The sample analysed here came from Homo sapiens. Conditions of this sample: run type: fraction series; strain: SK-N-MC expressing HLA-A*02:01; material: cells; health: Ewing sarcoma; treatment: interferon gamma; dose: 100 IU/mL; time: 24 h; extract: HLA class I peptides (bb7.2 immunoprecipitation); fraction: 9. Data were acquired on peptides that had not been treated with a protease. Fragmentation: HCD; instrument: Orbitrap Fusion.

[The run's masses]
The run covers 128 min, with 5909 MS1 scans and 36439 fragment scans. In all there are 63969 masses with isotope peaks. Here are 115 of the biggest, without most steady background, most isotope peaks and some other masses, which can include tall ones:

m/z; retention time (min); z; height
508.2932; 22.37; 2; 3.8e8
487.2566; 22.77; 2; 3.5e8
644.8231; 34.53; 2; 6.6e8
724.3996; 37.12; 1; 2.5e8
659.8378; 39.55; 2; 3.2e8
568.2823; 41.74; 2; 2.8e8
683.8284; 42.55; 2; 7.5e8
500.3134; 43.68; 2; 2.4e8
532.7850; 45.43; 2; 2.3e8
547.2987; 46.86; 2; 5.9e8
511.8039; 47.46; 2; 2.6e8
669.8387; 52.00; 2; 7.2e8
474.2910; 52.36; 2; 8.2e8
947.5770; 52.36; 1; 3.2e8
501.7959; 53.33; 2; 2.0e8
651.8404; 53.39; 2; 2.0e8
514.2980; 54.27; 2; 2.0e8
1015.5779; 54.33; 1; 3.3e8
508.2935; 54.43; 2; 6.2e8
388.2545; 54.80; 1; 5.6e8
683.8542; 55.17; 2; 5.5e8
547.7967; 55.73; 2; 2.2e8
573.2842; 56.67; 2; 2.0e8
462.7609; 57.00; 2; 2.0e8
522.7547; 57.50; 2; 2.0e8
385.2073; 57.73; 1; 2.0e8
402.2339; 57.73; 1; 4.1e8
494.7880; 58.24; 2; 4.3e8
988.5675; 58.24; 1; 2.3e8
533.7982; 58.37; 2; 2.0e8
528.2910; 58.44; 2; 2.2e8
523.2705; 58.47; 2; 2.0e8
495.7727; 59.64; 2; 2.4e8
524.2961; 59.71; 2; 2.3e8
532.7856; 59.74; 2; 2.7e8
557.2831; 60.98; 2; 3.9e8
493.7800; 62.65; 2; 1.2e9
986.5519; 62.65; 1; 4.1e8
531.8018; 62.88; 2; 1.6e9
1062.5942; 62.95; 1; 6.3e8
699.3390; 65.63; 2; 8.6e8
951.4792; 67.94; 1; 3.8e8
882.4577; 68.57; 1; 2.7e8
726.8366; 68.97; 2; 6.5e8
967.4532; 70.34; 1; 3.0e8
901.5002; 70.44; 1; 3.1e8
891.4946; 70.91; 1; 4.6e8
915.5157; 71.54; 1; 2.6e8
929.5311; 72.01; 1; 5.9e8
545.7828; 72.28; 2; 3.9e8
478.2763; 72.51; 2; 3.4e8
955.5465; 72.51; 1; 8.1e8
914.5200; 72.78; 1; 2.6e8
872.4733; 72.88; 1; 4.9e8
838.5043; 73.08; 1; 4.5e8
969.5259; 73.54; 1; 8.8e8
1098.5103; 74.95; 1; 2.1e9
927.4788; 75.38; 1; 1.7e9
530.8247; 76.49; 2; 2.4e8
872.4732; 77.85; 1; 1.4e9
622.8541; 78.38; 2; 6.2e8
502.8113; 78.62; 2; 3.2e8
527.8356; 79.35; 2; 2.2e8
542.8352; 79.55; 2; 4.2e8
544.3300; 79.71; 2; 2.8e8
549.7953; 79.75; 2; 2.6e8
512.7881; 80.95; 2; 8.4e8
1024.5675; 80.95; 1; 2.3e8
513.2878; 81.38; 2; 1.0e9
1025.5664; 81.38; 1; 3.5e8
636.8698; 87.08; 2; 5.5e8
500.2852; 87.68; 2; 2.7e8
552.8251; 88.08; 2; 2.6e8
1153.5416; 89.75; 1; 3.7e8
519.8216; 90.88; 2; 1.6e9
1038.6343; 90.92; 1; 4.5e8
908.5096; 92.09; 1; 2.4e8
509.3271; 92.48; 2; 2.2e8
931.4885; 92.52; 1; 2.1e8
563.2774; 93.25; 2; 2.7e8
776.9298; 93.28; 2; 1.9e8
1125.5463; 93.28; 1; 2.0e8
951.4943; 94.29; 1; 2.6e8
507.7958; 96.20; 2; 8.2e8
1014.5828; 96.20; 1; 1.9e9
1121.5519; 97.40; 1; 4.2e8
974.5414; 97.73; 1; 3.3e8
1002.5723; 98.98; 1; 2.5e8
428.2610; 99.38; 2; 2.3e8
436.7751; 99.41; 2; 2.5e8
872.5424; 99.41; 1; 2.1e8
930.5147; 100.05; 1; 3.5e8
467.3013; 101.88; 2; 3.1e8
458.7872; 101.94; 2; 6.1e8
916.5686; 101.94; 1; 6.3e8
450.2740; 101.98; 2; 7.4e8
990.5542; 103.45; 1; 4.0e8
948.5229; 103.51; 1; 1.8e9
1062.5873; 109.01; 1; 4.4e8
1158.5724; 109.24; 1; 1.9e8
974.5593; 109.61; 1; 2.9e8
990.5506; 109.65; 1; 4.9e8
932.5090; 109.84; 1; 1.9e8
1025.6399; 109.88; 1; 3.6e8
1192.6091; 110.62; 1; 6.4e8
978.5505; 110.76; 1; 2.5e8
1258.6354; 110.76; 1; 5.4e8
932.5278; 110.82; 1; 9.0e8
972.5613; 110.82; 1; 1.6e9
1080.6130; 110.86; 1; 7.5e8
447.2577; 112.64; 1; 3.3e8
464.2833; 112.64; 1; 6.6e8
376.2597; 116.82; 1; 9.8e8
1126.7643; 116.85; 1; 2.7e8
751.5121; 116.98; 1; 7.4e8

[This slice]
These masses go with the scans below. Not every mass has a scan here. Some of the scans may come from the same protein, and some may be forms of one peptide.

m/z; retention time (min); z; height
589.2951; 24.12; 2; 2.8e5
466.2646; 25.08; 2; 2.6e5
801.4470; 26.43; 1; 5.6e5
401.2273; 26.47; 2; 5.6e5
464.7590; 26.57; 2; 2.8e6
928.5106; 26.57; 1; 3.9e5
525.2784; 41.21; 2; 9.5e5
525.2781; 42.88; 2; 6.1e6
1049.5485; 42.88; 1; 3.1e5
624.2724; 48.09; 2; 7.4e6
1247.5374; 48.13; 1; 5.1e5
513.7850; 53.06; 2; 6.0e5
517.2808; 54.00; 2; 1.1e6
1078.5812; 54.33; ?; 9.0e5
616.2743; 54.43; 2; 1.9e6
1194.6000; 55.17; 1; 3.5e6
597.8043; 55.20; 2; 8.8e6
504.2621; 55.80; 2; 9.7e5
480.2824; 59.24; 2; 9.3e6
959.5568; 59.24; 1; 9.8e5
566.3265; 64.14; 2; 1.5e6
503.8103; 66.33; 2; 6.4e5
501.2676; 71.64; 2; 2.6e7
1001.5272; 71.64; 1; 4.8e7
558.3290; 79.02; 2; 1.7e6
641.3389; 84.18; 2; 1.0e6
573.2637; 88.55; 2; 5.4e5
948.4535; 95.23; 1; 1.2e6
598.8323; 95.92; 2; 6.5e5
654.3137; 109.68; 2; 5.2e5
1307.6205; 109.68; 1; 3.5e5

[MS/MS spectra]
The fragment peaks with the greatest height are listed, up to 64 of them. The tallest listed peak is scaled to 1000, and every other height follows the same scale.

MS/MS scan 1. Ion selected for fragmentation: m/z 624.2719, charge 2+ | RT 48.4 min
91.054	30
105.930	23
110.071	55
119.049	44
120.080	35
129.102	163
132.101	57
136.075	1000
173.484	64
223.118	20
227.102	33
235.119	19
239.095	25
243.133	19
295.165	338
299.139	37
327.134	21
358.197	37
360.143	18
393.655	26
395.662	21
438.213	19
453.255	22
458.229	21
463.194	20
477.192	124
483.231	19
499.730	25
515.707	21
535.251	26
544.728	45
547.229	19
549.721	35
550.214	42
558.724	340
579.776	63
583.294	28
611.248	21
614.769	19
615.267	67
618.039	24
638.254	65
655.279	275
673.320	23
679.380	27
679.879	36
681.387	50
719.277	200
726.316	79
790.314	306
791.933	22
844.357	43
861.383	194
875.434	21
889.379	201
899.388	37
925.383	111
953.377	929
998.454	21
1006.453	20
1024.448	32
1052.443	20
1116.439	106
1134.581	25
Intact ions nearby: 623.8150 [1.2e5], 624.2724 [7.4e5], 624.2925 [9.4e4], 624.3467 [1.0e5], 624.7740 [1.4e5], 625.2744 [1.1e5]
Labelled peaks: 132.10 -> y1 +L, 295.17 -> y2 +Y, 458.23 -> y3 +Y, 547.23 -> b4, 719.28 -> b6 +GD, 360.14 -> b6^2, 790.31 -> b7 +A, 395.66 -> b7^2, 953.38 -> b8 +Y, 477.19 -> b8^2, 1116.44 -> b9 +Y, 558.72 -> b9^2, 483.23 -> b4-CH4SO, 655.28 -> b6-CH4SO, 726.32 -> b7-CH4SO, 889.38 -> b8-CH4SO, 1052.44 -> b9-CH4SO, 549.72 -> b9-H2O^2, 550.21 -> b9-NH3^2, 925.38 -> a8, 615.27 -> precursor-H2O^2, 299.14 -> internal-YY-CO, 327.13 -> internal-YY, 136.08 -> imm. Y
Matches:
1. RM(+15.99)NEGDAYYL	99%
Source protein: Probable ATP-dependent RNA helicase DDX60 (DDX60, Q8IY21)

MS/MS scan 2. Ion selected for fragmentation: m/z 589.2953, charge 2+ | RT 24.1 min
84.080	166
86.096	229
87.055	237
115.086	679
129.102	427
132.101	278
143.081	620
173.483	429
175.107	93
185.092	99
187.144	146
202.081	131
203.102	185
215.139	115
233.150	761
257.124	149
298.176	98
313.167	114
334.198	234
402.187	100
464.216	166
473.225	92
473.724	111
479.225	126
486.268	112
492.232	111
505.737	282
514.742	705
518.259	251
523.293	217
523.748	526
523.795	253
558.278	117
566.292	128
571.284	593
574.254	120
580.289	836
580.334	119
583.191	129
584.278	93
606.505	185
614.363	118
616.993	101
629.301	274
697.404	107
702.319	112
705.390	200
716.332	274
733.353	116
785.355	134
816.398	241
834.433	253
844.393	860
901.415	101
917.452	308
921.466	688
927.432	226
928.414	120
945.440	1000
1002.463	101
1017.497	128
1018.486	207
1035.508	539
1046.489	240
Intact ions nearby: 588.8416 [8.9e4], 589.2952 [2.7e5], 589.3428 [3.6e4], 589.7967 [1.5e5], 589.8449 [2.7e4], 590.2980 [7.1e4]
Labelled peaks: 132.10 -> y1 +L, 233.15 -> y2 +T, 334.20 -> y3 +T, 705.39 -> y6 +RSQ, 834.43 -> y7 +E, 921.47 -> y8 +S, 1035.51 -> y9 +N, 518.26 -> y9^2, 143.08 -> b2 +AA, 257.12 -> b3 +N, 629.30 -> b6 +SER, 716.33 -> b7 +S, 844.39 -> b8 +Q, 945.44 -> b9 +T, 473.23 -> b9^2, 1046.49 -> b10 +T, 523.75 -> b10^2, 215.14 -> y2-H2O, 1017.50 -> y9-H2O, 1018.49 -> y9-NH3, 927.43 -> b9-H2O, 928.41 -> b9-NH3, 464.22 -> b9-H2O^2, 514.74 -> b10-H2O^2, 115.09 -> a2, 816.40 -> a8, 580.29 -> precursor-H2O^2, 175.11 -> internal-TT-CO, 185.09 -> internal-TT-H2O, 202.08 -> internal-NS, 203.10 -> internal-TT, 86.10 -> imm. L/I, 87.06 -> imm. N
Matches:
1. AANSERSQTTL	99%
Source protein: Rho guanine nucleotide exchange factor 39 (ARHGEF39, Q8N4T4)

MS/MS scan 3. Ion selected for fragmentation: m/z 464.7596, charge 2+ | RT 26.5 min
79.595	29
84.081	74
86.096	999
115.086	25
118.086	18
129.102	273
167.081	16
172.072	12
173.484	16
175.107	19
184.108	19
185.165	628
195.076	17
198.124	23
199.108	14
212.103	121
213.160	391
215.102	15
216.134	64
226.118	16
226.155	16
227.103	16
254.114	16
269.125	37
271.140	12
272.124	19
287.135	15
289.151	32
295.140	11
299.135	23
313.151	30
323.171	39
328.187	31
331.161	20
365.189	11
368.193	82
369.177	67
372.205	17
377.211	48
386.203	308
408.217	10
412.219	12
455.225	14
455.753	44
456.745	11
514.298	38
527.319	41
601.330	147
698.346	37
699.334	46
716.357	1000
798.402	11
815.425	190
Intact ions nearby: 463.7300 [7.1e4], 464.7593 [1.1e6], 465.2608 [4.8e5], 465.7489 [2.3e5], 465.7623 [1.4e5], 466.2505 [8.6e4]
Labelled peaks: 118.09 -> y1 +V, 175.11 -> y2 +G, 289.15 -> y3 +N, 386.20 -> y4 +P, 514.30 -> y5 +K, 601.33 -> y6 +S, 716.36 -> y7 +D, 815.43 -> y8 +V, 408.22 -> y8^2, 213.16 -> b2 +IV, 328.19 -> b3 +D, 271.14 -> y3-H2O, 272.12 -> y3-NH3, 368.19 -> y4-H2O, 369.18 -> y4-NH3, 698.35 -> y7-H2O, 699.33 -> y7-NH3, 798.40 -> y8-NH3, 185.17 -> a2, 455.75 -> precursor-H2O^2, 172.07 -> internal-NG, 184.11 -> internal-PN-CO, 198.12 -> internal-SK-H2O, 212.10 -> internal-PN, 215.10 -> internal-VD, 216.13 -> internal-SK, 226.16 -> internal-KP, 269.13 -> internal-PNG, 313.15 -> internal-DSK-H2O, 331.16 -> internal-DSK, 84.08 -> imm. K-NH3, 86.10 -> imm. L/I
Matches:
1. IVDSKPNGV	99%
Source protein: HMG domain-containing protein 3 (HMGXB3, Q12766)

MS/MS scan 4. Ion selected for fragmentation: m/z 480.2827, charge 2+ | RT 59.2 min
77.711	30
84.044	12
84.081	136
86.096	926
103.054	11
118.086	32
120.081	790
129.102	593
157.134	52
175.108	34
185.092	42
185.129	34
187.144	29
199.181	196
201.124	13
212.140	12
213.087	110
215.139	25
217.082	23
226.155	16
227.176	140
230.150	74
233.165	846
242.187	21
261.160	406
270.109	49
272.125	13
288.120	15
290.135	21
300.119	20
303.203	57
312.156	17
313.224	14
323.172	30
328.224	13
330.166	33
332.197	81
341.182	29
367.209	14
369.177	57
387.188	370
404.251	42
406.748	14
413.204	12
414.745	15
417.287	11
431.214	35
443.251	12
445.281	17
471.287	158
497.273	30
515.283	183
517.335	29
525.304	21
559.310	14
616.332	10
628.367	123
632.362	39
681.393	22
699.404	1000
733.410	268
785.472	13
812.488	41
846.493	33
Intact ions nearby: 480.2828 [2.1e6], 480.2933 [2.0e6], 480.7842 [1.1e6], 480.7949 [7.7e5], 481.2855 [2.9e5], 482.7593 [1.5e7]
Labelled peaks: 118.09 -> y1 +V, 175.11 -> y2 +G, 290.14 -> y3 +D, 387.19 -> y4 +P, 515.28 -> y5 +K, 628.37 -> y6 +I, 699.40 -> y7 +A, 812.49 -> y8 +I, 406.75 -> y8^2, 261.16 -> b2 +FI, 332.20 -> b3 +A, 445.28 -> b4 +I, 272.13 -> y3-H2O, 369.18 -> y4-H2O, 497.27 -> y5-H2O, 681.39 -> y7-H2O, 233.17 -> a2, 417.29 -> a4, 157.13 -> internal-IA-CO, 185.09 -> internal-PD-CO, 185.13 -> internal-IA, 213.09 -> internal-PD, 226.16 -> internal-KP, 242.19 -> internal-IK, 270.11 -> internal-PDG, 313.22 -> internal-AIK, 341.18 -> internal-KPD, 84.08 -> imm. K-NH3, 86.10 -> imm. L/I, 120.08 -> imm. F
Matches:
1. FIAIKPDGV	99%
Source protein: Nucleoside diphosphate kinase A (NME1, P15531) (or a close relative)
Probably co-isolated: ILTDITKGV [z=2] - 227.18 -> b2, 303.20 -> y3, 328.22 -> b3, 404.25 -> y4, 443.25 -> b4, 517.34 -> y5, 632.36 -> y6, 733.41 -> y7, 785.47 -> b7, 846.49 -> y8

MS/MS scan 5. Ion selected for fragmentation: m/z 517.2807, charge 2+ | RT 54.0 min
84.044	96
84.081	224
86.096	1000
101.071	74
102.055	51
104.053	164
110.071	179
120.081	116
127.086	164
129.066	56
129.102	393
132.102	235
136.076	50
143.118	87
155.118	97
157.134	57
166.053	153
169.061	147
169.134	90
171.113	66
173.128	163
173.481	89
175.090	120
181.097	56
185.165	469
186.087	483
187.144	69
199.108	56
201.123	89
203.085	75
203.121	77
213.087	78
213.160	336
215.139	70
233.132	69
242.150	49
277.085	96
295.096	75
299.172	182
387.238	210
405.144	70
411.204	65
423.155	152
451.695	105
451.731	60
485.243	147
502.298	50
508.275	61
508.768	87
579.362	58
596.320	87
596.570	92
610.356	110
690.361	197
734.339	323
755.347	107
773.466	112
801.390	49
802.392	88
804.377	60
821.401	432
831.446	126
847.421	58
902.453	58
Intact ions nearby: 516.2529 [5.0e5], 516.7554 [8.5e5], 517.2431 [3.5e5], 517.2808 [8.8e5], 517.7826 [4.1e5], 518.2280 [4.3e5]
Labelled peaks: 132.10 -> y1 +L, 502.30 -> y4 +KNQ, 690.36 -> y6 +GM, 821.40 -> y7 +M, 411.20 -> y7^2, 213.16 -> b2 +VL, 902.45 -> b8, 451.73 -> b8^2, 242.15 -> y2-H2O, 804.38 -> y7-NH3, 185.17 -> a2, 508.28 -> precursor-H2O^2, 508.77 -> precursor-NH3^2, 84.04 -> imm. Q-NH3, 84.08 -> imm. K-NH3, 86.10 -> imm. L/I, 101.07 -> imm. Q, 104.05 -> imm. M
Matches:
1. VLMGMKNQL	95%
Source protein: Charged multivesicular body protein 3 (CHMP3, Q9Y3E7)
Probably co-isolated: GQLPTIQEM(+15.99) [z=2] - 166.05 -> y1, 186.09 -> b2, 295.10 -> y2, 299.17 -> b3, 423.16 -> y3, 610.36 -> b6, 734.34 -> y6, 847.42 -> y7

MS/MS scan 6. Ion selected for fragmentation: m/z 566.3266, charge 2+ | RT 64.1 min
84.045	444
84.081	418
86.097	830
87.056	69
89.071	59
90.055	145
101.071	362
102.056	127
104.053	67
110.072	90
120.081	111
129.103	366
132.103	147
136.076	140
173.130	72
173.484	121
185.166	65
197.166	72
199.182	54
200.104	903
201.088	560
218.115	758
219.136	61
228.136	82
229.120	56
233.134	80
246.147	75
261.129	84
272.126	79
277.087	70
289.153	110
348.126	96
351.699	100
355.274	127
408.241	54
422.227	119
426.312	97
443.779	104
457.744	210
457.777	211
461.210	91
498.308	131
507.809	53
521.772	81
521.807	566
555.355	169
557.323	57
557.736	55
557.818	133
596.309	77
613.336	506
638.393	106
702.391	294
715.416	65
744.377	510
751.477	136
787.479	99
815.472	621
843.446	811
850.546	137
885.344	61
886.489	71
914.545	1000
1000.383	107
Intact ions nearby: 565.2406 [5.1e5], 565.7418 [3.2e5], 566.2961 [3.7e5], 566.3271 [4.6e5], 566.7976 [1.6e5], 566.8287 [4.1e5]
Labelled peaks: 90.06 -> y1 +A, 218.12 -> y2 +Q, 355.27 -> b3 +KLL, 426.31 -> b4 +A, 555.36 -> b5 +E, 702.39 -> b6 +M(+15.99), 351.70 -> b6^2, 815.47 -> b7 +L, 408.24 -> b7^2, 914.55 -> b8 +V, 457.78 -> b8^2, 521.81 -> b9^2 +Q, 200.10 -> y2-H2O, 201.09 -> y2-NH3, 638.39 -> b6-CH4SO, 751.48 -> b7-CH4SO, 850.55 -> b8-CH4SO, 787.48 -> a7, 557.32 -> precursor-H2O^2, 557.82 -> precursor-NH3^2, 228.14 -> internal-VQ, 233.13 -> internal-M(+15.99)L-CO, 261.13 -> internal-M(+15.99)L, 277.09 -> internal-EM(+15.99), 348.13 -> internal-AEM(+15.99), 461.21 -> internal-LAEM(+15.99), 84.05 -> imm. E-H2O, 84.08 -> imm. K-NH3, 86.10 -> imm. L/I, 101.07 -> imm. Q, 102.06 -> imm. E, 104.05 -> imm. M
Matches:
1. KLLAEM(+15.99)LVQA	99%
Source protein: DNA-directed RNA polymerase, mitochondrial (POLRMT, O00411)
Probably co-isolated: RLIDDMVAQA [z=2] - 289.15 -> y3, 498.31 -> b4, 613.34 -> b5, 744.38 -> b6, 843.45 -> b7

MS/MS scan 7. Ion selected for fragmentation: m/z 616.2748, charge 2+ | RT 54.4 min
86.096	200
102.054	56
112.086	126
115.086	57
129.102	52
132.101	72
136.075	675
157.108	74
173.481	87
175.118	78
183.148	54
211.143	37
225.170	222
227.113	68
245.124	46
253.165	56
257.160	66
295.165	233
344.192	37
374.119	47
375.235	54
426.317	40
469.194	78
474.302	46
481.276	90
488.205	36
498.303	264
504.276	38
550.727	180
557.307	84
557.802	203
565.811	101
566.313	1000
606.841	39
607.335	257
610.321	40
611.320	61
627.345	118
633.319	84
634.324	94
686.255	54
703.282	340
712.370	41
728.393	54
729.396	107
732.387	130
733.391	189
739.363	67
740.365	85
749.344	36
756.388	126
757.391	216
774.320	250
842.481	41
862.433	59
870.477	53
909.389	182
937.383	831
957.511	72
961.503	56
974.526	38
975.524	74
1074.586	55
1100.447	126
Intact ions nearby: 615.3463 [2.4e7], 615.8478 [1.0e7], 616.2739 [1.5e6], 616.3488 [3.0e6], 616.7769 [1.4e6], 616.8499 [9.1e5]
Against scan 1, the neutral mass is about 15.99 Da lighter. Recurring here: scan 1's y1 and y2. Moved by the same mass, divided by the ion's charge: scan 1's b6 to 703.28, b7 to 774.32, b8 to 937.38, b8^2 to 469.19, b9 to 1100.45.
Labelled peaks: 132.10 -> y1 +L, 295.17 -> y2 +Y, 703.28 -> b6, 774.32 -> b7 +A, 937.38 -> b8 +Y, 469.19 -> b8^2, 1100.45 -> b9 +Y, 550.73 -> b9^2, 686.26 -> b6-NH3, 909.39 -> a8, 86.10 -> imm. L/I, 102.05 -> imm. E, 112.09 -> imm. R-NH3, 136.08 -> imm. Y
Matches:
1. RMNEGDAYYL	90%
Source protein: Probable ATP-dependent RNA helicase DDX60 (DDX60, Q8IY21)
Probably co-isolated: RLLDEEISRV [z=2] - 474.30 -> y4, 498.30 -> b4, 627.35 -> b5, 732.39 -> y6, 756.39 -> b6

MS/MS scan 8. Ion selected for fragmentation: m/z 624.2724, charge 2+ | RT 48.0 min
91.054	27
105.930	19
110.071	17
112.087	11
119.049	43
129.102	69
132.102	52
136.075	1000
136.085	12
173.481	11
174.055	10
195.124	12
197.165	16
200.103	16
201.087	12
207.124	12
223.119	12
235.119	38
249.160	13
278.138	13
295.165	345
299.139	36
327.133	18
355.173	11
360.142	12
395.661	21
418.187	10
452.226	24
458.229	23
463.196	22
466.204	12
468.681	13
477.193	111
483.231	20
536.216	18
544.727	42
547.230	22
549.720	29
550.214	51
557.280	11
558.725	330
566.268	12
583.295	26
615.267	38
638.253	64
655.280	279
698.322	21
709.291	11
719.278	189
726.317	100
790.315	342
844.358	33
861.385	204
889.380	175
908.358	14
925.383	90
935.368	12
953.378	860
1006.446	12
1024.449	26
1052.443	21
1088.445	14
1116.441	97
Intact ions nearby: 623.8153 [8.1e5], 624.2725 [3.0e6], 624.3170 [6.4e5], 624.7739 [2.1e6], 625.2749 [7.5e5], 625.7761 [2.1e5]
Same precursor as scan 1 and at about the same time. The peaks in common include scan 1's b7^2, b8, b8^2, b9, b9^2, y1, y2 and y3.
Labelled peaks: 132.10 -> y1 +L, 295.17 -> y2 +Y, 458.23 -> y3 +Y, 418.19 -> b3 +RM(+15.99)N, 547.23 -> b4 +E, 719.28 -> b6 +GD, 360.14 -> b6^2, 790.32 -> b7 +A, 395.66 -> b7^2, 953.38 -> b8 +Y, 477.19 -> b8^2, 1116.44 -> b9 +Y, 558.73 -> b9^2, 483.23 -> b4-CH4SO, 655.28 -> b6-CH4SO, 726.32 -> b7-CH4SO, 889.38 -> b8-CH4SO, 935.37 -> b8-H2O, 468.68 -> b8-NH3^2, 1052.44 -> b9-CH4SO, 549.72 -> b9-H2O^2, 550.21 -> b9-NH3^2, 925.38 -> a8, 1088.45 -> a9, 615.27 -> precursor-H2O^2, 299.14 -> internal-YY-CO, 327.13 -> internal-YY, 112.09 -> imm. R-NH3, 136.08 -> imm. Y
Matches:
1. RM(+15.99)NEGDAYYL	99%
Source protein: Probable ATP-dependent RNA helicase DDX60 (DDX60, Q8IY21)

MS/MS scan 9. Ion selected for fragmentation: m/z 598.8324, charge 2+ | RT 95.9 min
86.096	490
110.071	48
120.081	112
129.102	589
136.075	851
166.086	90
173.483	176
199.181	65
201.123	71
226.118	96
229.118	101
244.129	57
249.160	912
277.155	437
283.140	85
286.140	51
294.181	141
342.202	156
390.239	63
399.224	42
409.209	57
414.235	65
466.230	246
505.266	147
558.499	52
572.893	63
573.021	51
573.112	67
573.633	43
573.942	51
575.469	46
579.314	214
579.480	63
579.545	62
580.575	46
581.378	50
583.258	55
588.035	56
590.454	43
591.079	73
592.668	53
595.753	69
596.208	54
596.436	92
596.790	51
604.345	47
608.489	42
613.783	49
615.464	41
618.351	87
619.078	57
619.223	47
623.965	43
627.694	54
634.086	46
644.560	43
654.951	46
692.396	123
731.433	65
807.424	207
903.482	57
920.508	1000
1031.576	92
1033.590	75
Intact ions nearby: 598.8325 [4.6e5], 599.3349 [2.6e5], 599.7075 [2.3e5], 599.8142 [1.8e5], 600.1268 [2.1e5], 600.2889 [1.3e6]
Labelled peaks: 166.09 -> y1 +F, 294.18 -> y2 +K, 409.21 -> y3 +D, 466.23 -> y4 +G, 579.31 -> y5 +I, 692.40 -> y6 +I, 807.42 -> y7 +D, 920.51 -> y8 +L, 1033.59 -> y9 +I, 277.16 -> b2 +YI, 390.24 -> b3 +L, 505.27 -> b4 +D, 618.35 -> b5 +I, 731.43 -> b6 +I, 903.48 -> b8 +GD, 1031.58 -> b9 +K, 249.16 -> a2, 201.12 -> internal-LD-CO, 229.12 -> internal-LD, 244.13 -> internal-DK, 286.14 -> internal-IGD, 342.20 -> internal-ILD, 399.22 -> internal-DIIG, 414.24 -> internal-IGDK, 86.10 -> imm. L/I, 120.08 -> imm. F, 136.08 -> imm. Y
Matches:
1. YILDIIGDKF	99%
Source protein: Probable JmjC domain-containing histone demethylation protein 2C (JMJD1C, Q15652)

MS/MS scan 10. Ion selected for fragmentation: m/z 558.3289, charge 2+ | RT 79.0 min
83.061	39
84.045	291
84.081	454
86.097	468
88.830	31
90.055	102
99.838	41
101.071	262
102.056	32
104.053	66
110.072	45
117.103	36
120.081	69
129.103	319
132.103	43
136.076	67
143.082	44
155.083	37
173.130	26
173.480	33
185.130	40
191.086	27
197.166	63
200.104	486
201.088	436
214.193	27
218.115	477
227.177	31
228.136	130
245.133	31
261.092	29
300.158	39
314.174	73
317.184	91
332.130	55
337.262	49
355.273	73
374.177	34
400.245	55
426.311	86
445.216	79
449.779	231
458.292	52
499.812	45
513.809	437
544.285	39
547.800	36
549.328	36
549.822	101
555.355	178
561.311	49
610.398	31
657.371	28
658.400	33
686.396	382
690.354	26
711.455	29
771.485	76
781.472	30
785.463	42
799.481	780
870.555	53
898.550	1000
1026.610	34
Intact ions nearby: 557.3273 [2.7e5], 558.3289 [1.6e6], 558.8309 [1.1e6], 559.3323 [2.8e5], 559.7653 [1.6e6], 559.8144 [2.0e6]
Compared with scan 6, this peptide measures about 16.00 Da lighter. Recurring here: that scan's b3, b4, b5, y1 and y2. Moved by the same mass, divided by the ion's charge: scan 6's b6 to 686.40, b7 to 799.48, b7^2 to 400.25, b8 to 898.55, b8^2 to 449.78.
Labelled peaks: 90.06 -> y1 +A, 218.12 -> y2 +Q, 317.18 -> y3 +V, 561.31 -> y5 +ML, 690.35 -> y6 +E, 355.27 -> b3 +KLL, 426.31 -> b4 +A, 555.36 -> b5 +E, 686.40 -> b6 +M, 799.48 -> b7 +L, 400.25 -> b7^2, 898.55 -> b8 +V, 449.78 -> b8^2, 1026.61 -> b9 +Q, 513.81 -> b9^2, 200.10 -> y2-H2O, 201.09 -> y2-NH3, 300.16 -> y3-NH3, 544.29 -> y5-NH3, 337.26 -> b3-H2O, 781.47 -> b7-H2O, 214.19 -> a2, 658.40 -> a6, 771.49 -> a7, 870.56 -> a8, 549.33 -> precursor-H2O^2, 549.82 -> precursor-NH3^2, 185.13 -> internal-LA, 227.18 -> internal-LL, 228.14 -> internal-VQ, 245.13 -> internal-ML, 261.09 -> internal-EM, 314.17 -> internal-LAE, 332.13 -> internal-AEM, 374.18 -> internal-EML, 445.22 -> internal-LAEM, 84.05 -> imm. E-H2O, 84.08 -> imm. K-NH3, 86.10 -> imm. L/I, 101.07 -> imm. Q, 102.06 -> imm. E, 104.05 -> imm. M
Matches:
1. KLLAEMLVQA	99%
Source protein: DNA-directed RNA polymerase, mitochondrial (POLRMT, O00411)

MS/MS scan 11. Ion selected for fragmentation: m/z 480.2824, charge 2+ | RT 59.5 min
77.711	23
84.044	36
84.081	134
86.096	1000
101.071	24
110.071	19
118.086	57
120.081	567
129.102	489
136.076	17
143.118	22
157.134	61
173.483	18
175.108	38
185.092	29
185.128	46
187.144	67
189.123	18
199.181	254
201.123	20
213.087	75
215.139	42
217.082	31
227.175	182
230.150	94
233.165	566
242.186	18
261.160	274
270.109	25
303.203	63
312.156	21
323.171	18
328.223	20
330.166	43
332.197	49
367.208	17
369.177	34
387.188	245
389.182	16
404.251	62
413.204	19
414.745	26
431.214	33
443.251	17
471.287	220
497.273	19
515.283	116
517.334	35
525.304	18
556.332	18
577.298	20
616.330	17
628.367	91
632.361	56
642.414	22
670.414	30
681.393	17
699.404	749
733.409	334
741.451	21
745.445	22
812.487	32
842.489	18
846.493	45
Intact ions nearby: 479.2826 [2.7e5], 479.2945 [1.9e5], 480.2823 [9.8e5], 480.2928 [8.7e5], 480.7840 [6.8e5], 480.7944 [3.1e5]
The same precursor as scan 4 and at about the same time. The peaks in common include scan 4's b3, y1, y2, y4, y5, y6, y7 and y8.
Labelled peaks: 118.09 -> y1 +V, 175.11 -> y2 +G, 387.19 -> y4 +PD, 515.28 -> y5 +K, 628.37 -> y6 +I, 699.40 -> y7 +A, 812.49 -> y8 +I, 261.16 -> b2 +FI, 332.20 -> b3 +A, 369.18 -> y4-H2O, 497.27 -> y5-H2O, 681.39 -> y7-H2O, 233.17 -> a2, 157.13 -> internal-IA-CO, 185.09 -> internal-PD-CO, 185.13 -> internal-IA, 213.09 -> internal-PD, 242.19 -> internal-IK, 270.11 -> internal-PDG, 84.08 -> imm. K-NH3, 86.10 -> imm. L/I, 120.08 -> imm. F
Matches:
1. FIAIKPDGV	99%
Source protein: Nucleoside diphosphate kinase A (NME1, P15531) (or a close relative)
Probably co-isolated: ILTDITKGV [z=2] - 227.18 -> b2, 303.20 -> y3, 328.22 -> b3, 404.25 -> y4, 443.25 -> b4, 517.33 -> y5, 556.33 -> b5, 632.36 -> y6, 733.41 -> y7, 846.49 -> y8

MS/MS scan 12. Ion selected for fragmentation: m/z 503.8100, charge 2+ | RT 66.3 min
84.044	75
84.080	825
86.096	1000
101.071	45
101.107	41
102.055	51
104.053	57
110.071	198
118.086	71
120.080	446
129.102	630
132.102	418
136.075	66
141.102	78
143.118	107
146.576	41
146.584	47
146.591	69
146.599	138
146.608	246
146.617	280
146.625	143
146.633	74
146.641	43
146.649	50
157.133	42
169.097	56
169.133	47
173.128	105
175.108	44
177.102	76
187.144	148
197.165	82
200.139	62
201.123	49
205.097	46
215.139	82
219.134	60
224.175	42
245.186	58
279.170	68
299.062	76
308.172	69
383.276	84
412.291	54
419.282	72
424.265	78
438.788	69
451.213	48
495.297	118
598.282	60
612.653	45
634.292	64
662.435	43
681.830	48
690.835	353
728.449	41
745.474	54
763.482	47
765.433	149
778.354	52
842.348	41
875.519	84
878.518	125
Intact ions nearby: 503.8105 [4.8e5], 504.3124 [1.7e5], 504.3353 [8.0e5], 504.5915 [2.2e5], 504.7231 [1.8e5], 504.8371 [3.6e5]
Labelled peaks: 132.10 -> y1 +L, 279.17 -> y2 +F, 765.43 -> y7, 878.52 -> y8 +L, 728.45 -> b7, 875.52 -> b8 +F, 224.18 -> b2-H2O, 101.11 -> a1, 495.30 -> precursor-NH3^2, 412.29 -> internal-LAKV, 84.08 -> imm. K-NH3, 86.10 -> imm. L/I, 104.05 -> imm. M, 120.08 -> imm. F
Matches:
1. KLAKVMGFL	98%
Source protein: Cleavage and polyadenylation specificity factor subunit 3 (CPSF3, Q9UKF6)

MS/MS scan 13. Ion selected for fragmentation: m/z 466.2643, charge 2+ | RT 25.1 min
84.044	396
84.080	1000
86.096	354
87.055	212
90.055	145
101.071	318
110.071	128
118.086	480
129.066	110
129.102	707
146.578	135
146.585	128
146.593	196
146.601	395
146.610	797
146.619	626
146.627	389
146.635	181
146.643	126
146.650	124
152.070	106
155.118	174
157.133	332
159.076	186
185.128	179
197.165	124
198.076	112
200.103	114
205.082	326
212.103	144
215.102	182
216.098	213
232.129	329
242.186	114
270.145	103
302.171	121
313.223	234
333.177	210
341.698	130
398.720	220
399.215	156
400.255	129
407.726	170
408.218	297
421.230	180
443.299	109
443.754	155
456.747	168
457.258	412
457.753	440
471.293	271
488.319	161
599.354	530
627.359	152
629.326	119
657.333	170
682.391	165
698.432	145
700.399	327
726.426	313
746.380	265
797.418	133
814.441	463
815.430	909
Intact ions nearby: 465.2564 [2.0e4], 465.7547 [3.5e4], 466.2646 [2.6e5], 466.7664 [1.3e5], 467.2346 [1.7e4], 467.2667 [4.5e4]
Labelled peaks: 118.09 -> y1 +V, 232.13 -> y2 +N, 333.18 -> y3 +T, 242.19 -> b2 +KI, 313.22 -> b3 +A, 400.26 -> b4 +S, 471.29 -> b5 +A, 599.35 -> b6 +Q, 700.40 -> b7 +T, 814.44 -> b8 +N, 407.73 -> b8^2, 215.10 -> y2-NH3, 682.39 -> b7-H2O, 341.70 -> b7-H2O^2, 797.42 -> b8-NH3, 398.72 -> b8-H2O^2, 399.22 -> b8-NH3^2, 443.30 -> a5, 457.26 -> precursor-H2O^2, 457.75 -> precursor-NH3^2, 84.04 -> imm. Q-NH3, 84.08 -> imm. K-NH3, 86.10 -> imm. L/I, 87.06 -> imm. N, 101.07 -> imm. Q
Matches:
1. KIASAQTNV	99%
Source protein: Trophinin (TRO, Q12816)

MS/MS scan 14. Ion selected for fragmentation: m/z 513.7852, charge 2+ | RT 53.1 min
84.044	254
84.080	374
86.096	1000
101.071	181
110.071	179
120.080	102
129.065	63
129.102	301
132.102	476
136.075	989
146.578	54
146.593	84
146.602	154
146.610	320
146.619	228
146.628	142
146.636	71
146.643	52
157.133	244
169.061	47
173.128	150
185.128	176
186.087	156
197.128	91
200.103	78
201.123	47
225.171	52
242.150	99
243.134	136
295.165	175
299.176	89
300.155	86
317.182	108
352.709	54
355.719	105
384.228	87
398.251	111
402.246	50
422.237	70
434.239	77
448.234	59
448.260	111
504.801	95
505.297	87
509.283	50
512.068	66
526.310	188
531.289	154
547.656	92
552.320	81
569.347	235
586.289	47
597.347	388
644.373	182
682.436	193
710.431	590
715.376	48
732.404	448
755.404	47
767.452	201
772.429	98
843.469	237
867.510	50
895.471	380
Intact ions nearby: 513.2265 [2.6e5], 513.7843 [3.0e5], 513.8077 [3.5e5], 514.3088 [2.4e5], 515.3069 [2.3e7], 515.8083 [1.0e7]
Labelled peaks: 132.10 -> y1 +L, 295.17 -> y2 +Y, 586.29 -> y4 +QY, 569.35 -> b5, 732.40 -> b6 +Y, 895.47 -> b7 +Y, 448.23 -> b7^2, 552.32 -> b5-NH3, 715.38 -> b6-NH3, 84.04 -> imm. Q-NH3, 84.08 -> imm. K-NH3, 86.10 -> imm. L/I, 101.07 -> imm. Q, 136.08 -> imm. Y
Matches:
1. KLAQQYYL	98%
Source protein: Proteasome subunit alpha type-2 (PSMA2, P25787)

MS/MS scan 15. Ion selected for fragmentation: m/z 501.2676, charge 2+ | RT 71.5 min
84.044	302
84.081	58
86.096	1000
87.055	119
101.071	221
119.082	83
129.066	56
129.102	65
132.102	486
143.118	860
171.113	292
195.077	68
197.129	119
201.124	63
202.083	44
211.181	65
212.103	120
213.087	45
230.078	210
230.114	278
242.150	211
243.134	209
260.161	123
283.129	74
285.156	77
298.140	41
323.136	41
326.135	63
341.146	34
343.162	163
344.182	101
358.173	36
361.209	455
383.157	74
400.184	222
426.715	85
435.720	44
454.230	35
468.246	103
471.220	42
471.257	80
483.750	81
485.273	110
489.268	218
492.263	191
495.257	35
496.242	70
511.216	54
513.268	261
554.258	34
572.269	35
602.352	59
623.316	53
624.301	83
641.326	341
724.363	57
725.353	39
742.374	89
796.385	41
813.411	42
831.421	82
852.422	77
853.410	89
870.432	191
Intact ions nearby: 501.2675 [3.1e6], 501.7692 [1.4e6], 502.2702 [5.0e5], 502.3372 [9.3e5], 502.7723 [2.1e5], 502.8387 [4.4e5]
Labelled peaks: 132.10 -> y1 +L, 260.16 -> y2 +Q, 361.21 -> y3 +T, 489.27 -> y4 +Q, 602.35 -> y5 +L, 831.42 -> y7 +ND, 171.11 -> b2 +GL, 285.16 -> b3 +N, 400.18 -> b4 +D, 513.27 -> b5 +L, 641.33 -> b6 +Q, 742.37 -> b7 +T, 870.43 -> b8 +Q, 242.15 -> y2-H2O, 243.13 -> y2-NH3, 344.18 -> y3-NH3, 471.26 -> y4-H2O, 813.41 -> y7-H2O, 383.16 -> b4-NH3, 495.26 -> b5-H2O, 496.24 -> b5-NH3, 623.32 -> b6-H2O, 624.30 -> b6-NH3, 724.36 -> b7-H2O, 725.35 -> b7-NH3, 852.42 -> b8-H2O, 853.41 -> b8-NH3, 143.12 -> a2, 485.27 -> a5, 492.26 -> precursor-H2O^2, 202.08 -> internal-ND-CO, 212.10 -> internal-QT-H2O, 230.08 -> internal-ND, 230.11 -> internal-QT, 343.16 -> internal-LND, 358.17 -> internal-QTQ, 471.22 -> internal-NDLQ, 84.04 -> imm. Q-NH3, 86.10 -> imm. L/I, 87.06 -> imm. N, 101.07 -> imm. Q
Matches:
1. GLNDLQTQL	99%
Source protein: Probable ATP-dependent RNA helicase DDX60 (DDX60, Q8IY21)

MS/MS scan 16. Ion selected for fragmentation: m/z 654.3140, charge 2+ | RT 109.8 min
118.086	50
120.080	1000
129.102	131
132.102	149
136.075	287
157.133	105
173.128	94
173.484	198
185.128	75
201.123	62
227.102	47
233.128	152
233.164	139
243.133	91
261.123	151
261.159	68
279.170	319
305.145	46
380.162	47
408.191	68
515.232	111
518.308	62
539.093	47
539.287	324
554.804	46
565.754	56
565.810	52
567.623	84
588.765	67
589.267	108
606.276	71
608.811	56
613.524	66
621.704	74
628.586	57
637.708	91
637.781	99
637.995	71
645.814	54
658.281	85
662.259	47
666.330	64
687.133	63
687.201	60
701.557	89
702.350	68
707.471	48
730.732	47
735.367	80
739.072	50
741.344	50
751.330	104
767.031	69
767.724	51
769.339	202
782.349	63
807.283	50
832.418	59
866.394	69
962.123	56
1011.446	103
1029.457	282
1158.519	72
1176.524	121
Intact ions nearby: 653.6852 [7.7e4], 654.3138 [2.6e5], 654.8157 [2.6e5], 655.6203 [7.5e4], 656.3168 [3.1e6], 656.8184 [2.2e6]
Labelled peaks: 132.10 -> y1 +L, 279.17 -> y2 +F, 539.29 -> y4 +PY, 702.35 -> y5 +Y, 261.16 -> b2 +FL, 606.28 -> b5 +EES, 769.34 -> b6 +Y, 866.39 -> b7 +P, 1029.46 -> b8 +Y, 1176.52 -> b9 +F, 751.33 -> b6-H2O, 1011.45 -> b8-H2O, 1158.52 -> b9-H2O, 233.16 -> a2, 741.34 -> a6, 233.13 -> internal-YP-CO, 243.13 -> internal-LE, 261.12 -> internal-YP, 408.19 -> internal-PYF, 120.08 -> imm. F, 136.08 -> imm. Y
Matches:
1. FLEESYPYFL	99%
Source protein: Probable ATP-dependent RNA helicase DDX60 (DDX60, Q8IY21)

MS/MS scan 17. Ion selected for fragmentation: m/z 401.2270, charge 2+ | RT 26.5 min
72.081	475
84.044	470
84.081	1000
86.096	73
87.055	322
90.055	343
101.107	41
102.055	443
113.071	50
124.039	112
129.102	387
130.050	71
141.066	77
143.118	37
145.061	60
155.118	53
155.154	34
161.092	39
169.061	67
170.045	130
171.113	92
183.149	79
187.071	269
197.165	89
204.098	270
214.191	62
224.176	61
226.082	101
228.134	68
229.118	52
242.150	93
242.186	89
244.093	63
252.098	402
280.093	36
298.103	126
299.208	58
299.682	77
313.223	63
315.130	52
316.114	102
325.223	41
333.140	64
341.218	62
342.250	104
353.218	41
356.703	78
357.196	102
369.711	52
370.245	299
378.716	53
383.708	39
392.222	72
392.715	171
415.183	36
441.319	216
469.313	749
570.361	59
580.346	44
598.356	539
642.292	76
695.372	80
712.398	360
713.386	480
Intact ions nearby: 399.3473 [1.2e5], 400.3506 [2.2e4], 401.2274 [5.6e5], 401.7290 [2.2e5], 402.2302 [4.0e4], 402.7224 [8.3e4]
Labelled peaks: 90.06 -> y1 +A, 204.10 -> y2 +N, 333.14 -> y3 +E, 242.19 -> b2 +KL, 299.21 -> b3 +G, 370.25 -> b4 +A, 469.31 -> b5 +V, 598.36 -> b6 +E, 299.68 -> b6^2, 712.40 -> b7 +N, 356.70 -> b7^2, 187.07 -> y2-NH3, 315.13 -> y3-H2O, 316.11 -> y3-NH3, 415.18 -> y4-NH3, 224.18 -> b2-H2O, 353.22 -> b4-NH3, 580.35 -> b6-H2O, 695.37 -> b7-NH3, 101.11 -> a1, 214.19 -> a2, 342.25 -> a4, 441.32 -> a5, 570.36 -> a6, 392.22 -> precursor-H2O^2, 392.72 -> precursor-NH3^2, 143.12 -> internal-LG-CO, 171.11 -> internal-LG, 226.08 -> internal-EN-H2O, 228.13 -> internal-GAV, 229.12 -> internal-VE, 242.15 -> internal-LGA, 244.09 -> internal-EN, 341.22 -> internal-LGAV, 72.08 -> imm. V, 84.04 -> imm. E-H2O, 84.08 -> imm. K-NH3, 86.10 -> imm. L/I, 87.06 -> imm. N, 102.06 -> imm. E
Matches:
1. KLGAVENA	99%
Source protein: Probable ATP-dependent RNA helicase DDX60 (DDX60, Q8IY21)

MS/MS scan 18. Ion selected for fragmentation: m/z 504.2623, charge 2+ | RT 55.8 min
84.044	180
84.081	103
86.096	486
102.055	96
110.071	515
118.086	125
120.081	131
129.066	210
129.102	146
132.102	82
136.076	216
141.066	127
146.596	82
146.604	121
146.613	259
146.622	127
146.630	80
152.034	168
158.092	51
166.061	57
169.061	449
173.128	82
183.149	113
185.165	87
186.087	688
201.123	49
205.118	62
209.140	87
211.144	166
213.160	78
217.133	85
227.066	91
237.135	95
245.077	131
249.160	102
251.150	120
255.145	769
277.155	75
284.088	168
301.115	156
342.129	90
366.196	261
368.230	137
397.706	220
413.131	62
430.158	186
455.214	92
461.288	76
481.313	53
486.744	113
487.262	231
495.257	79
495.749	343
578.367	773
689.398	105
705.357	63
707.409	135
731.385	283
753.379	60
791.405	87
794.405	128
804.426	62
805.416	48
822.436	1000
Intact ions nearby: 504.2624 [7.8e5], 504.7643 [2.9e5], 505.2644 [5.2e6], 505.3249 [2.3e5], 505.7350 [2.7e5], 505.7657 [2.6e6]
Labelled peaks: 118.09 -> y1 +V, 255.15 -> y2 +H, 368.23 -> y3 +I, 481.31 -> y4 +L, 578.37 -> y5 +P, 707.41 -> y6 +E, 822.44 -> y7 +D, 186.09 -> b2 +GQ, 301.12 -> b3 +D, 430.16 -> b4 +E, 753.38 -> b7 +PLI, 237.14 -> y2-H2O, 689.40 -> y6-H2O, 804.43 -> y7-H2O, 169.06 -> b2-NH3, 284.09 -> b3-NH3, 413.13 -> b4-NH3, 158.09 -> a2, 495.26 -> precursor-H2O^2, 495.75 -> precursor-NH3^2, 183.15 -> internal-PL-CO, 211.14 -> internal-PL, 227.07 -> internal-DE-H2O, 245.08 -> internal-DE, 251.15 -> internal-IH, 342.13 -> internal-DEP, 455.21 -> internal-DEPL, 461.29 -> internal-PLIH, 84.04 -> imm. E-H2O, 86.10 -> imm. L/I, 102.06 -> imm. E, 110.07 -> imm. H
Matches:
1. GQDEPLIHV	99%
Source protein: Proteasome assembly chaperone 3 (PSMG3, Q9BT73)

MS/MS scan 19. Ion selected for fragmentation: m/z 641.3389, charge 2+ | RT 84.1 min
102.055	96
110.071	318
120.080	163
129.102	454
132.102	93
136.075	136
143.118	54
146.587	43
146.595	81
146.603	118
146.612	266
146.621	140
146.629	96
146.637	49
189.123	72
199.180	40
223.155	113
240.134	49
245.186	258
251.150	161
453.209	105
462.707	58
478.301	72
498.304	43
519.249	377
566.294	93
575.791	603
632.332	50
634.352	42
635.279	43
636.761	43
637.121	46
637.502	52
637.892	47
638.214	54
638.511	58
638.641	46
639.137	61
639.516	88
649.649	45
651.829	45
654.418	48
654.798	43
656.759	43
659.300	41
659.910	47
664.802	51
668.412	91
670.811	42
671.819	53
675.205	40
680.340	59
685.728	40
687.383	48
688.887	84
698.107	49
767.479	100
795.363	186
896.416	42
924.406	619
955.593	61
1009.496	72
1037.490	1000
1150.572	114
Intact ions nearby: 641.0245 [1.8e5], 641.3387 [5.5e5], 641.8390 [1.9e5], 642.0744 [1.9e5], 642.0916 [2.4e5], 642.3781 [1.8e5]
Labelled peaks: 132.10 -> y1 +L, 245.19 -> y2 +L, 251.15 -> b2 +HL, 453.21 -> b4 +SD, 566.29 -> b5 +L, 680.34 -> b6 +N, 795.36 -> b7 +D, 924.41 -> b8 +E, 462.71 -> b8^2, 1037.49 -> b9 +L, 519.25 -> b9^2, 1150.57 -> b10 +L, 575.79 -> b10^2, 223.16 -> a2, 896.42 -> a8, 1009.50 -> a9, 632.33 -> precursor-H2O^2, 102.06 -> imm. E, 110.07 -> imm. H
Matches:
1. HLSDLNDELLL	99%
Source protein: Probable ATP-dependent RNA helicase DDX60 (DDX60, Q8IY21)

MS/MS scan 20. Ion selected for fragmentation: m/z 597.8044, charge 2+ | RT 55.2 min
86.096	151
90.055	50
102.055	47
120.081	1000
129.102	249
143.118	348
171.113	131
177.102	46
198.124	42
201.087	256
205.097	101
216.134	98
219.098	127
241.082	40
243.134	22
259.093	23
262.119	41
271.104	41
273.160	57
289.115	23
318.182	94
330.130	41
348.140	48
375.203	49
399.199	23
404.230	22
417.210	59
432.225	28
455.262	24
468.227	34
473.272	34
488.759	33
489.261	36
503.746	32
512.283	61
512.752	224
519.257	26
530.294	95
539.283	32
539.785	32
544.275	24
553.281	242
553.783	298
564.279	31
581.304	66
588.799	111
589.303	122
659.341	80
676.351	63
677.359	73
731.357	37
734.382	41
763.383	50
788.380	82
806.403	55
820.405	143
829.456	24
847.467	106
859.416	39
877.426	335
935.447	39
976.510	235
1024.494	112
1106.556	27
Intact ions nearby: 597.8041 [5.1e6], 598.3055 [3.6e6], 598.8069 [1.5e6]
Labelled peaks: 90.06 -> y1 +A, 219.10 -> y2 +E, 348.14 -> y3 +E, 676.35 -> y6 +SKI, 763.38 -> y7 +S, 820.41 -> y8 +G, 877.43 -> y9 +G, 1024.49 -> y10 +F, 512.75 -> y10^2, 171.11 -> b2 +GL, 318.18 -> b3 +F, 375.20 -> b4 +G, 432.23 -> b5 +G, 519.26 -> b6 +S, 734.38 -> b8 +SK, 847.47 -> b9 +I, 976.51 -> b10 +E, 488.76 -> b10^2, 553.28 -> b11^2 +E, 201.09 -> y2-H2O, 330.13 -> y3-H2O, 859.42 -> y9-H2O, 503.75 -> y10-H2O^2, 829.46 -> b9-H2O, 544.28 -> b11-H2O^2, 143.12 -> a2, 404.23 -> a5, 588.80 -> precursor-H2O^2, 177.10 -> internal-FG-CO, 198.12 -> internal-SK-H2O, 205.10 -> internal-FG, 216.13 -> internal-SK, 241.08 -> internal-EE-H2O, 243.13 -> internal-IE, 259.09 -> internal-EE, 262.12 -> internal-FGG, 289.12 -> internal-GGSS, 86.10 -> imm. L/I, 102.06 -> imm. E, 120.08 -> imm. F, 489.26 -> b10^2 M+1, 553.78 -> b11^2 M+1, 589.30 -> precursor-H2O^2 M+1
Matches:
1. GLFGGSSKIEEA	99%
Source protein: Alpha-soluble NSF attachment protein (NAPA, P54920)

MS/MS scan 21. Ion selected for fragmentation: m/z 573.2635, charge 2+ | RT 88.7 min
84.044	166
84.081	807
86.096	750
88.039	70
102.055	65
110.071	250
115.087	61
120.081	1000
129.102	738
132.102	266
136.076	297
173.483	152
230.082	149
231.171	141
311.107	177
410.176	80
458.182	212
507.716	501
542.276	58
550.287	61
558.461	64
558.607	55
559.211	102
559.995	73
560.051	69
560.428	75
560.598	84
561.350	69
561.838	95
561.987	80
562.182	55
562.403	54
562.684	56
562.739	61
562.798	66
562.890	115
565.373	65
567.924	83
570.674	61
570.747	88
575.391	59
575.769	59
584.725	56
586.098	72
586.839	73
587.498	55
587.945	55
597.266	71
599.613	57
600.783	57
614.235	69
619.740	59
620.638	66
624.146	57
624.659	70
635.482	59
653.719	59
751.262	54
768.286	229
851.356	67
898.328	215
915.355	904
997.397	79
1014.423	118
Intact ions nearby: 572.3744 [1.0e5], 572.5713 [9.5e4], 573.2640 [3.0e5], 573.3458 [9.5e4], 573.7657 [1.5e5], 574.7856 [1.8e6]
Labelled peaks: 132.10 -> y1 +L, 231.17 -> y2 +V, 311.11 -> b2 +YM(+15.99), 410.18 -> b3 +V, 768.29 -> b6 +EDN, 915.36 -> b7 +F, 1014.42 -> b8 +V, 751.26 -> b6-NH3, 851.36 -> b7-CH4SO, 898.33 -> b7-NH3, 997.40 -> b8-NH3, 84.04 -> imm. E-H2O, 86.10 -> imm. L/I, 88.04 -> imm. D, 102.06 -> imm. E, 120.08 -> imm. F, 136.08 -> imm. Y
Matches:
1. YM(+15.99)VEDNFVL	99%
Source protein: Serine/threonine-protein kinase WNK3 (WNK3, Q9BYP7)

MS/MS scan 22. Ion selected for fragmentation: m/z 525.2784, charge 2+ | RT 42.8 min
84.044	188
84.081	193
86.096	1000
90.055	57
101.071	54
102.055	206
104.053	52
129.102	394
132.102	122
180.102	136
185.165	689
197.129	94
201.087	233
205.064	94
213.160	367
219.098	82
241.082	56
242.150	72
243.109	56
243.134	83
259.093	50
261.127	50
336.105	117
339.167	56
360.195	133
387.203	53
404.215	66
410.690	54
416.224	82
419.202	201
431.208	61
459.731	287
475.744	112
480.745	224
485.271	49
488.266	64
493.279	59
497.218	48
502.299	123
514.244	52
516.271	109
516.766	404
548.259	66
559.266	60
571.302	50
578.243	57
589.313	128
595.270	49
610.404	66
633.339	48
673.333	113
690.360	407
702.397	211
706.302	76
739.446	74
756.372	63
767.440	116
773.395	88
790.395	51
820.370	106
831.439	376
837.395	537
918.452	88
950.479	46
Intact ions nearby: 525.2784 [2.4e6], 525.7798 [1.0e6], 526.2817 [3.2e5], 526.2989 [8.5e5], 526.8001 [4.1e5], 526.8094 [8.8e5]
Compared with scan 5, the neutral mass is about 16.00 Da heavier. The peaks in common include scan 5's b2, y1, y4 and y6. Moved by the same mass, divided by the ion's charge: scan 5's b8 to 918.45, b8^2 to 459.73, y7 to 837.40, y7^2 to 419.20.
Labelled peaks: 132.10 -> y1 +L, 502.30 -> y4 +KNQ, 633.34 -> y5 +M, 690.36 -> y6 +G, 837.40 -> y7 +M(+15.99), 419.20 -> y7^2, 950.48 -> y8 +L, 475.74 -> y8^2, 213.16 -> b2 +VL, 360.20 -> b3 +M(+15.99), 548.26 -> b5 +GM, 790.40 -> b7 +KN, 918.45 -> b8 +Q, 459.73 -> b8^2, 242.15 -> y2-H2O, 243.13 -> y2-NH3, 485.27 -> y4-NH3, 673.33 -> y6-NH3, 773.40 -> y7-CH4SO, 820.37 -> y7-NH3, 387.20 -> y7-CH4SO^2, 410.69 -> y7-NH3^2, 185.17 -> a2, 493.28 -> precursor-CH4SO^2, 516.27 -> precursor-H2O^2, 516.77 -> precursor-NH3^2, 205.06 -> internal-M(+15.99)G, 243.11 -> internal-NQ, 261.13 -> internal-LM(+15.99), 336.11 -> internal-M(+15.99)GM, 431.21 -> internal-GMKN, 84.04 -> imm. Q-NH3, 84.08 -> imm. K-NH3, 86.10 -> imm. L/I, 101.07 -> imm. Q, 104.05 -> imm. M
Matches:
1. VLM(+15.99)GMKNQL	99%
Source protein: Charged multivesicular body protein 3 (CHMP3, Q9Y3E7)

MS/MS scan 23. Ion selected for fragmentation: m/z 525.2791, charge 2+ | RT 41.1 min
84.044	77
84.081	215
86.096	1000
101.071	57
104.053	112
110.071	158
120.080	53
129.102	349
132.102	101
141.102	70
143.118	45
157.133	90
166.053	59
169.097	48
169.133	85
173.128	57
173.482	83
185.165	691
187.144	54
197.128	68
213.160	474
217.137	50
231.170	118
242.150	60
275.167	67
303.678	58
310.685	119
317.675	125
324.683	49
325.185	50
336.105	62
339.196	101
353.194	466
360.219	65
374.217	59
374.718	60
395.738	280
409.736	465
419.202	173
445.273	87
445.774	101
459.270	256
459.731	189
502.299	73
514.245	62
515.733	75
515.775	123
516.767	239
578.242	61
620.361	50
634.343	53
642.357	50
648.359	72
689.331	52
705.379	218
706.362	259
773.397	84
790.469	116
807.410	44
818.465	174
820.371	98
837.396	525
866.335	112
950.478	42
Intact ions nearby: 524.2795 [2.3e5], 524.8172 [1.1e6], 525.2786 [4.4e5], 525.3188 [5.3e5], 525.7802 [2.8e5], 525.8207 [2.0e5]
Same precursor as scan 22, but 2 min earlier. A modification may sit on another residue here, which would move the fragments between the two sites. Shared peaks include that scan's b2, b8^2, y1, y4, y7, y7^2 and y8.
Labelled peaks: 132.10 -> y1 +L, 502.30 -> y4 +KNQ, 706.36 -> y6 +GM(+15.99), 837.40 -> y7 +M, 419.20 -> y7^2, 950.48 -> y8 +L, 213.16 -> b2 +VL, 459.73 -> b8^2, 242.15 -> y2-H2O, 642.36 -> y6-CH4SO, 689.33 -> y6-NH3, 773.40 -> y7-CH4SO, 820.37 -> y7-NH3, 185.17 -> a2, 516.77 -> precursor-NH3^2, 336.11 -> internal-MGM(+15.99), 84.04 -> imm. Q-NH3, 84.08 -> imm. K-NH3, 86.10 -> imm. L/I, 101.07 -> imm. Q, 104.05 -> imm. M
Matches:
1. VLMGM(+15.99)KNQL	98%
Source protein: Charged multivesicular body protein 3 (CHMP3, Q9Y3E7)

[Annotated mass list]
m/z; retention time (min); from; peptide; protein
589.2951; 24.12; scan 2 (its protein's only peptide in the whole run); AANSERSQTTL; ARHGEF39 (rests on one peptide)
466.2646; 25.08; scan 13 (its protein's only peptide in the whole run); KIASAQTNV; TRO (rests on one peptide)
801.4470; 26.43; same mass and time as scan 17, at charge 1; KLGAVENA; DDX60
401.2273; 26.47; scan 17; KLGAVENA; DDX60
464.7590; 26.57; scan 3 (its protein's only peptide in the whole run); IVDSKPNGV; HMGXB3 (rests on one peptide)
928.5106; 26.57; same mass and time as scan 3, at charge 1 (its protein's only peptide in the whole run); IVDSKPNGV; HMGXB3 (rests on one peptide)
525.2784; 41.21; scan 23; VLMGM(+15.99)KNQL; CHMP3
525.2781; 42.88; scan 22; VLM(+15.99)GMKNQL; CHMP3
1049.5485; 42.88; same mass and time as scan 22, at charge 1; VLM(+15.99)GMKNQL; CHMP3
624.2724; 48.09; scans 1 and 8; RM(+15.99)NEGDAYYL; DDX60
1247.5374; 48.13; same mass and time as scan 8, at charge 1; RM(+15.99)NEGDAYYL; DDX60
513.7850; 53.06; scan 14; KLAQQYYL; PSMA2
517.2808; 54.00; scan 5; VLMGMKNQL; CHMP3
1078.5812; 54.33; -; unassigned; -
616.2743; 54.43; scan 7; RMNEGDAYYL; DDX60
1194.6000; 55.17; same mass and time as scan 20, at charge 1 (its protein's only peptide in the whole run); GLFGGSSKIEEA; NAPA (rests on one peptide)
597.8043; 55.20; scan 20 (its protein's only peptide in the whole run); GLFGGSSKIEEA; NAPA (rests on one peptide)
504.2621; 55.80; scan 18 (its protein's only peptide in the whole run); GQDEPLIHV; PSMG3 (rests on one peptide)
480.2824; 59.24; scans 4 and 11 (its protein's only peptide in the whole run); FIAIKPDGV; NME1 (or a close relative) (rests on one peptide)
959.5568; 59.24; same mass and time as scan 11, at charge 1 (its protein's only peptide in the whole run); FIAIKPDGV; NME1 (or a close relative) (rests on one peptide)
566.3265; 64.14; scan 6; KLLAEM(+15.99)LVQA; POLRMT
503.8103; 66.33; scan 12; KLAKVMGFL; CPSF3
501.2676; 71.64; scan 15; GLNDLQTQL; DDX60
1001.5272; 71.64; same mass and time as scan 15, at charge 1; GLNDLQTQL; DDX60
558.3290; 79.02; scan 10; KLLAEMLVQA; POLRMT
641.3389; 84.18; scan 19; HLSDLNDELLL; DDX60
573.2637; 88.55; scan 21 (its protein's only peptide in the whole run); YM(+15.99)VEDNFVL; WNK3 (rests on one peptide)
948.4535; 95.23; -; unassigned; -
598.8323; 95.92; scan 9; YILDIIGDKF; JMJD1C
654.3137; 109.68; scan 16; FLEESYPYFL; DDX60
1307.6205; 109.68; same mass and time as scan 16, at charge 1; FLEESYPYFL; DDX60

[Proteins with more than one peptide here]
- Scans 1, 7, 8, 15, 16, 17 and 19: 5 peptides of Probable ATP-dependent RNA helicase DDX60 (DDX60, Q8IY21). These scans cover residues 134-143, 149-157, 371-381, 1135-1142 and 1659-1668 of its 1712 residues.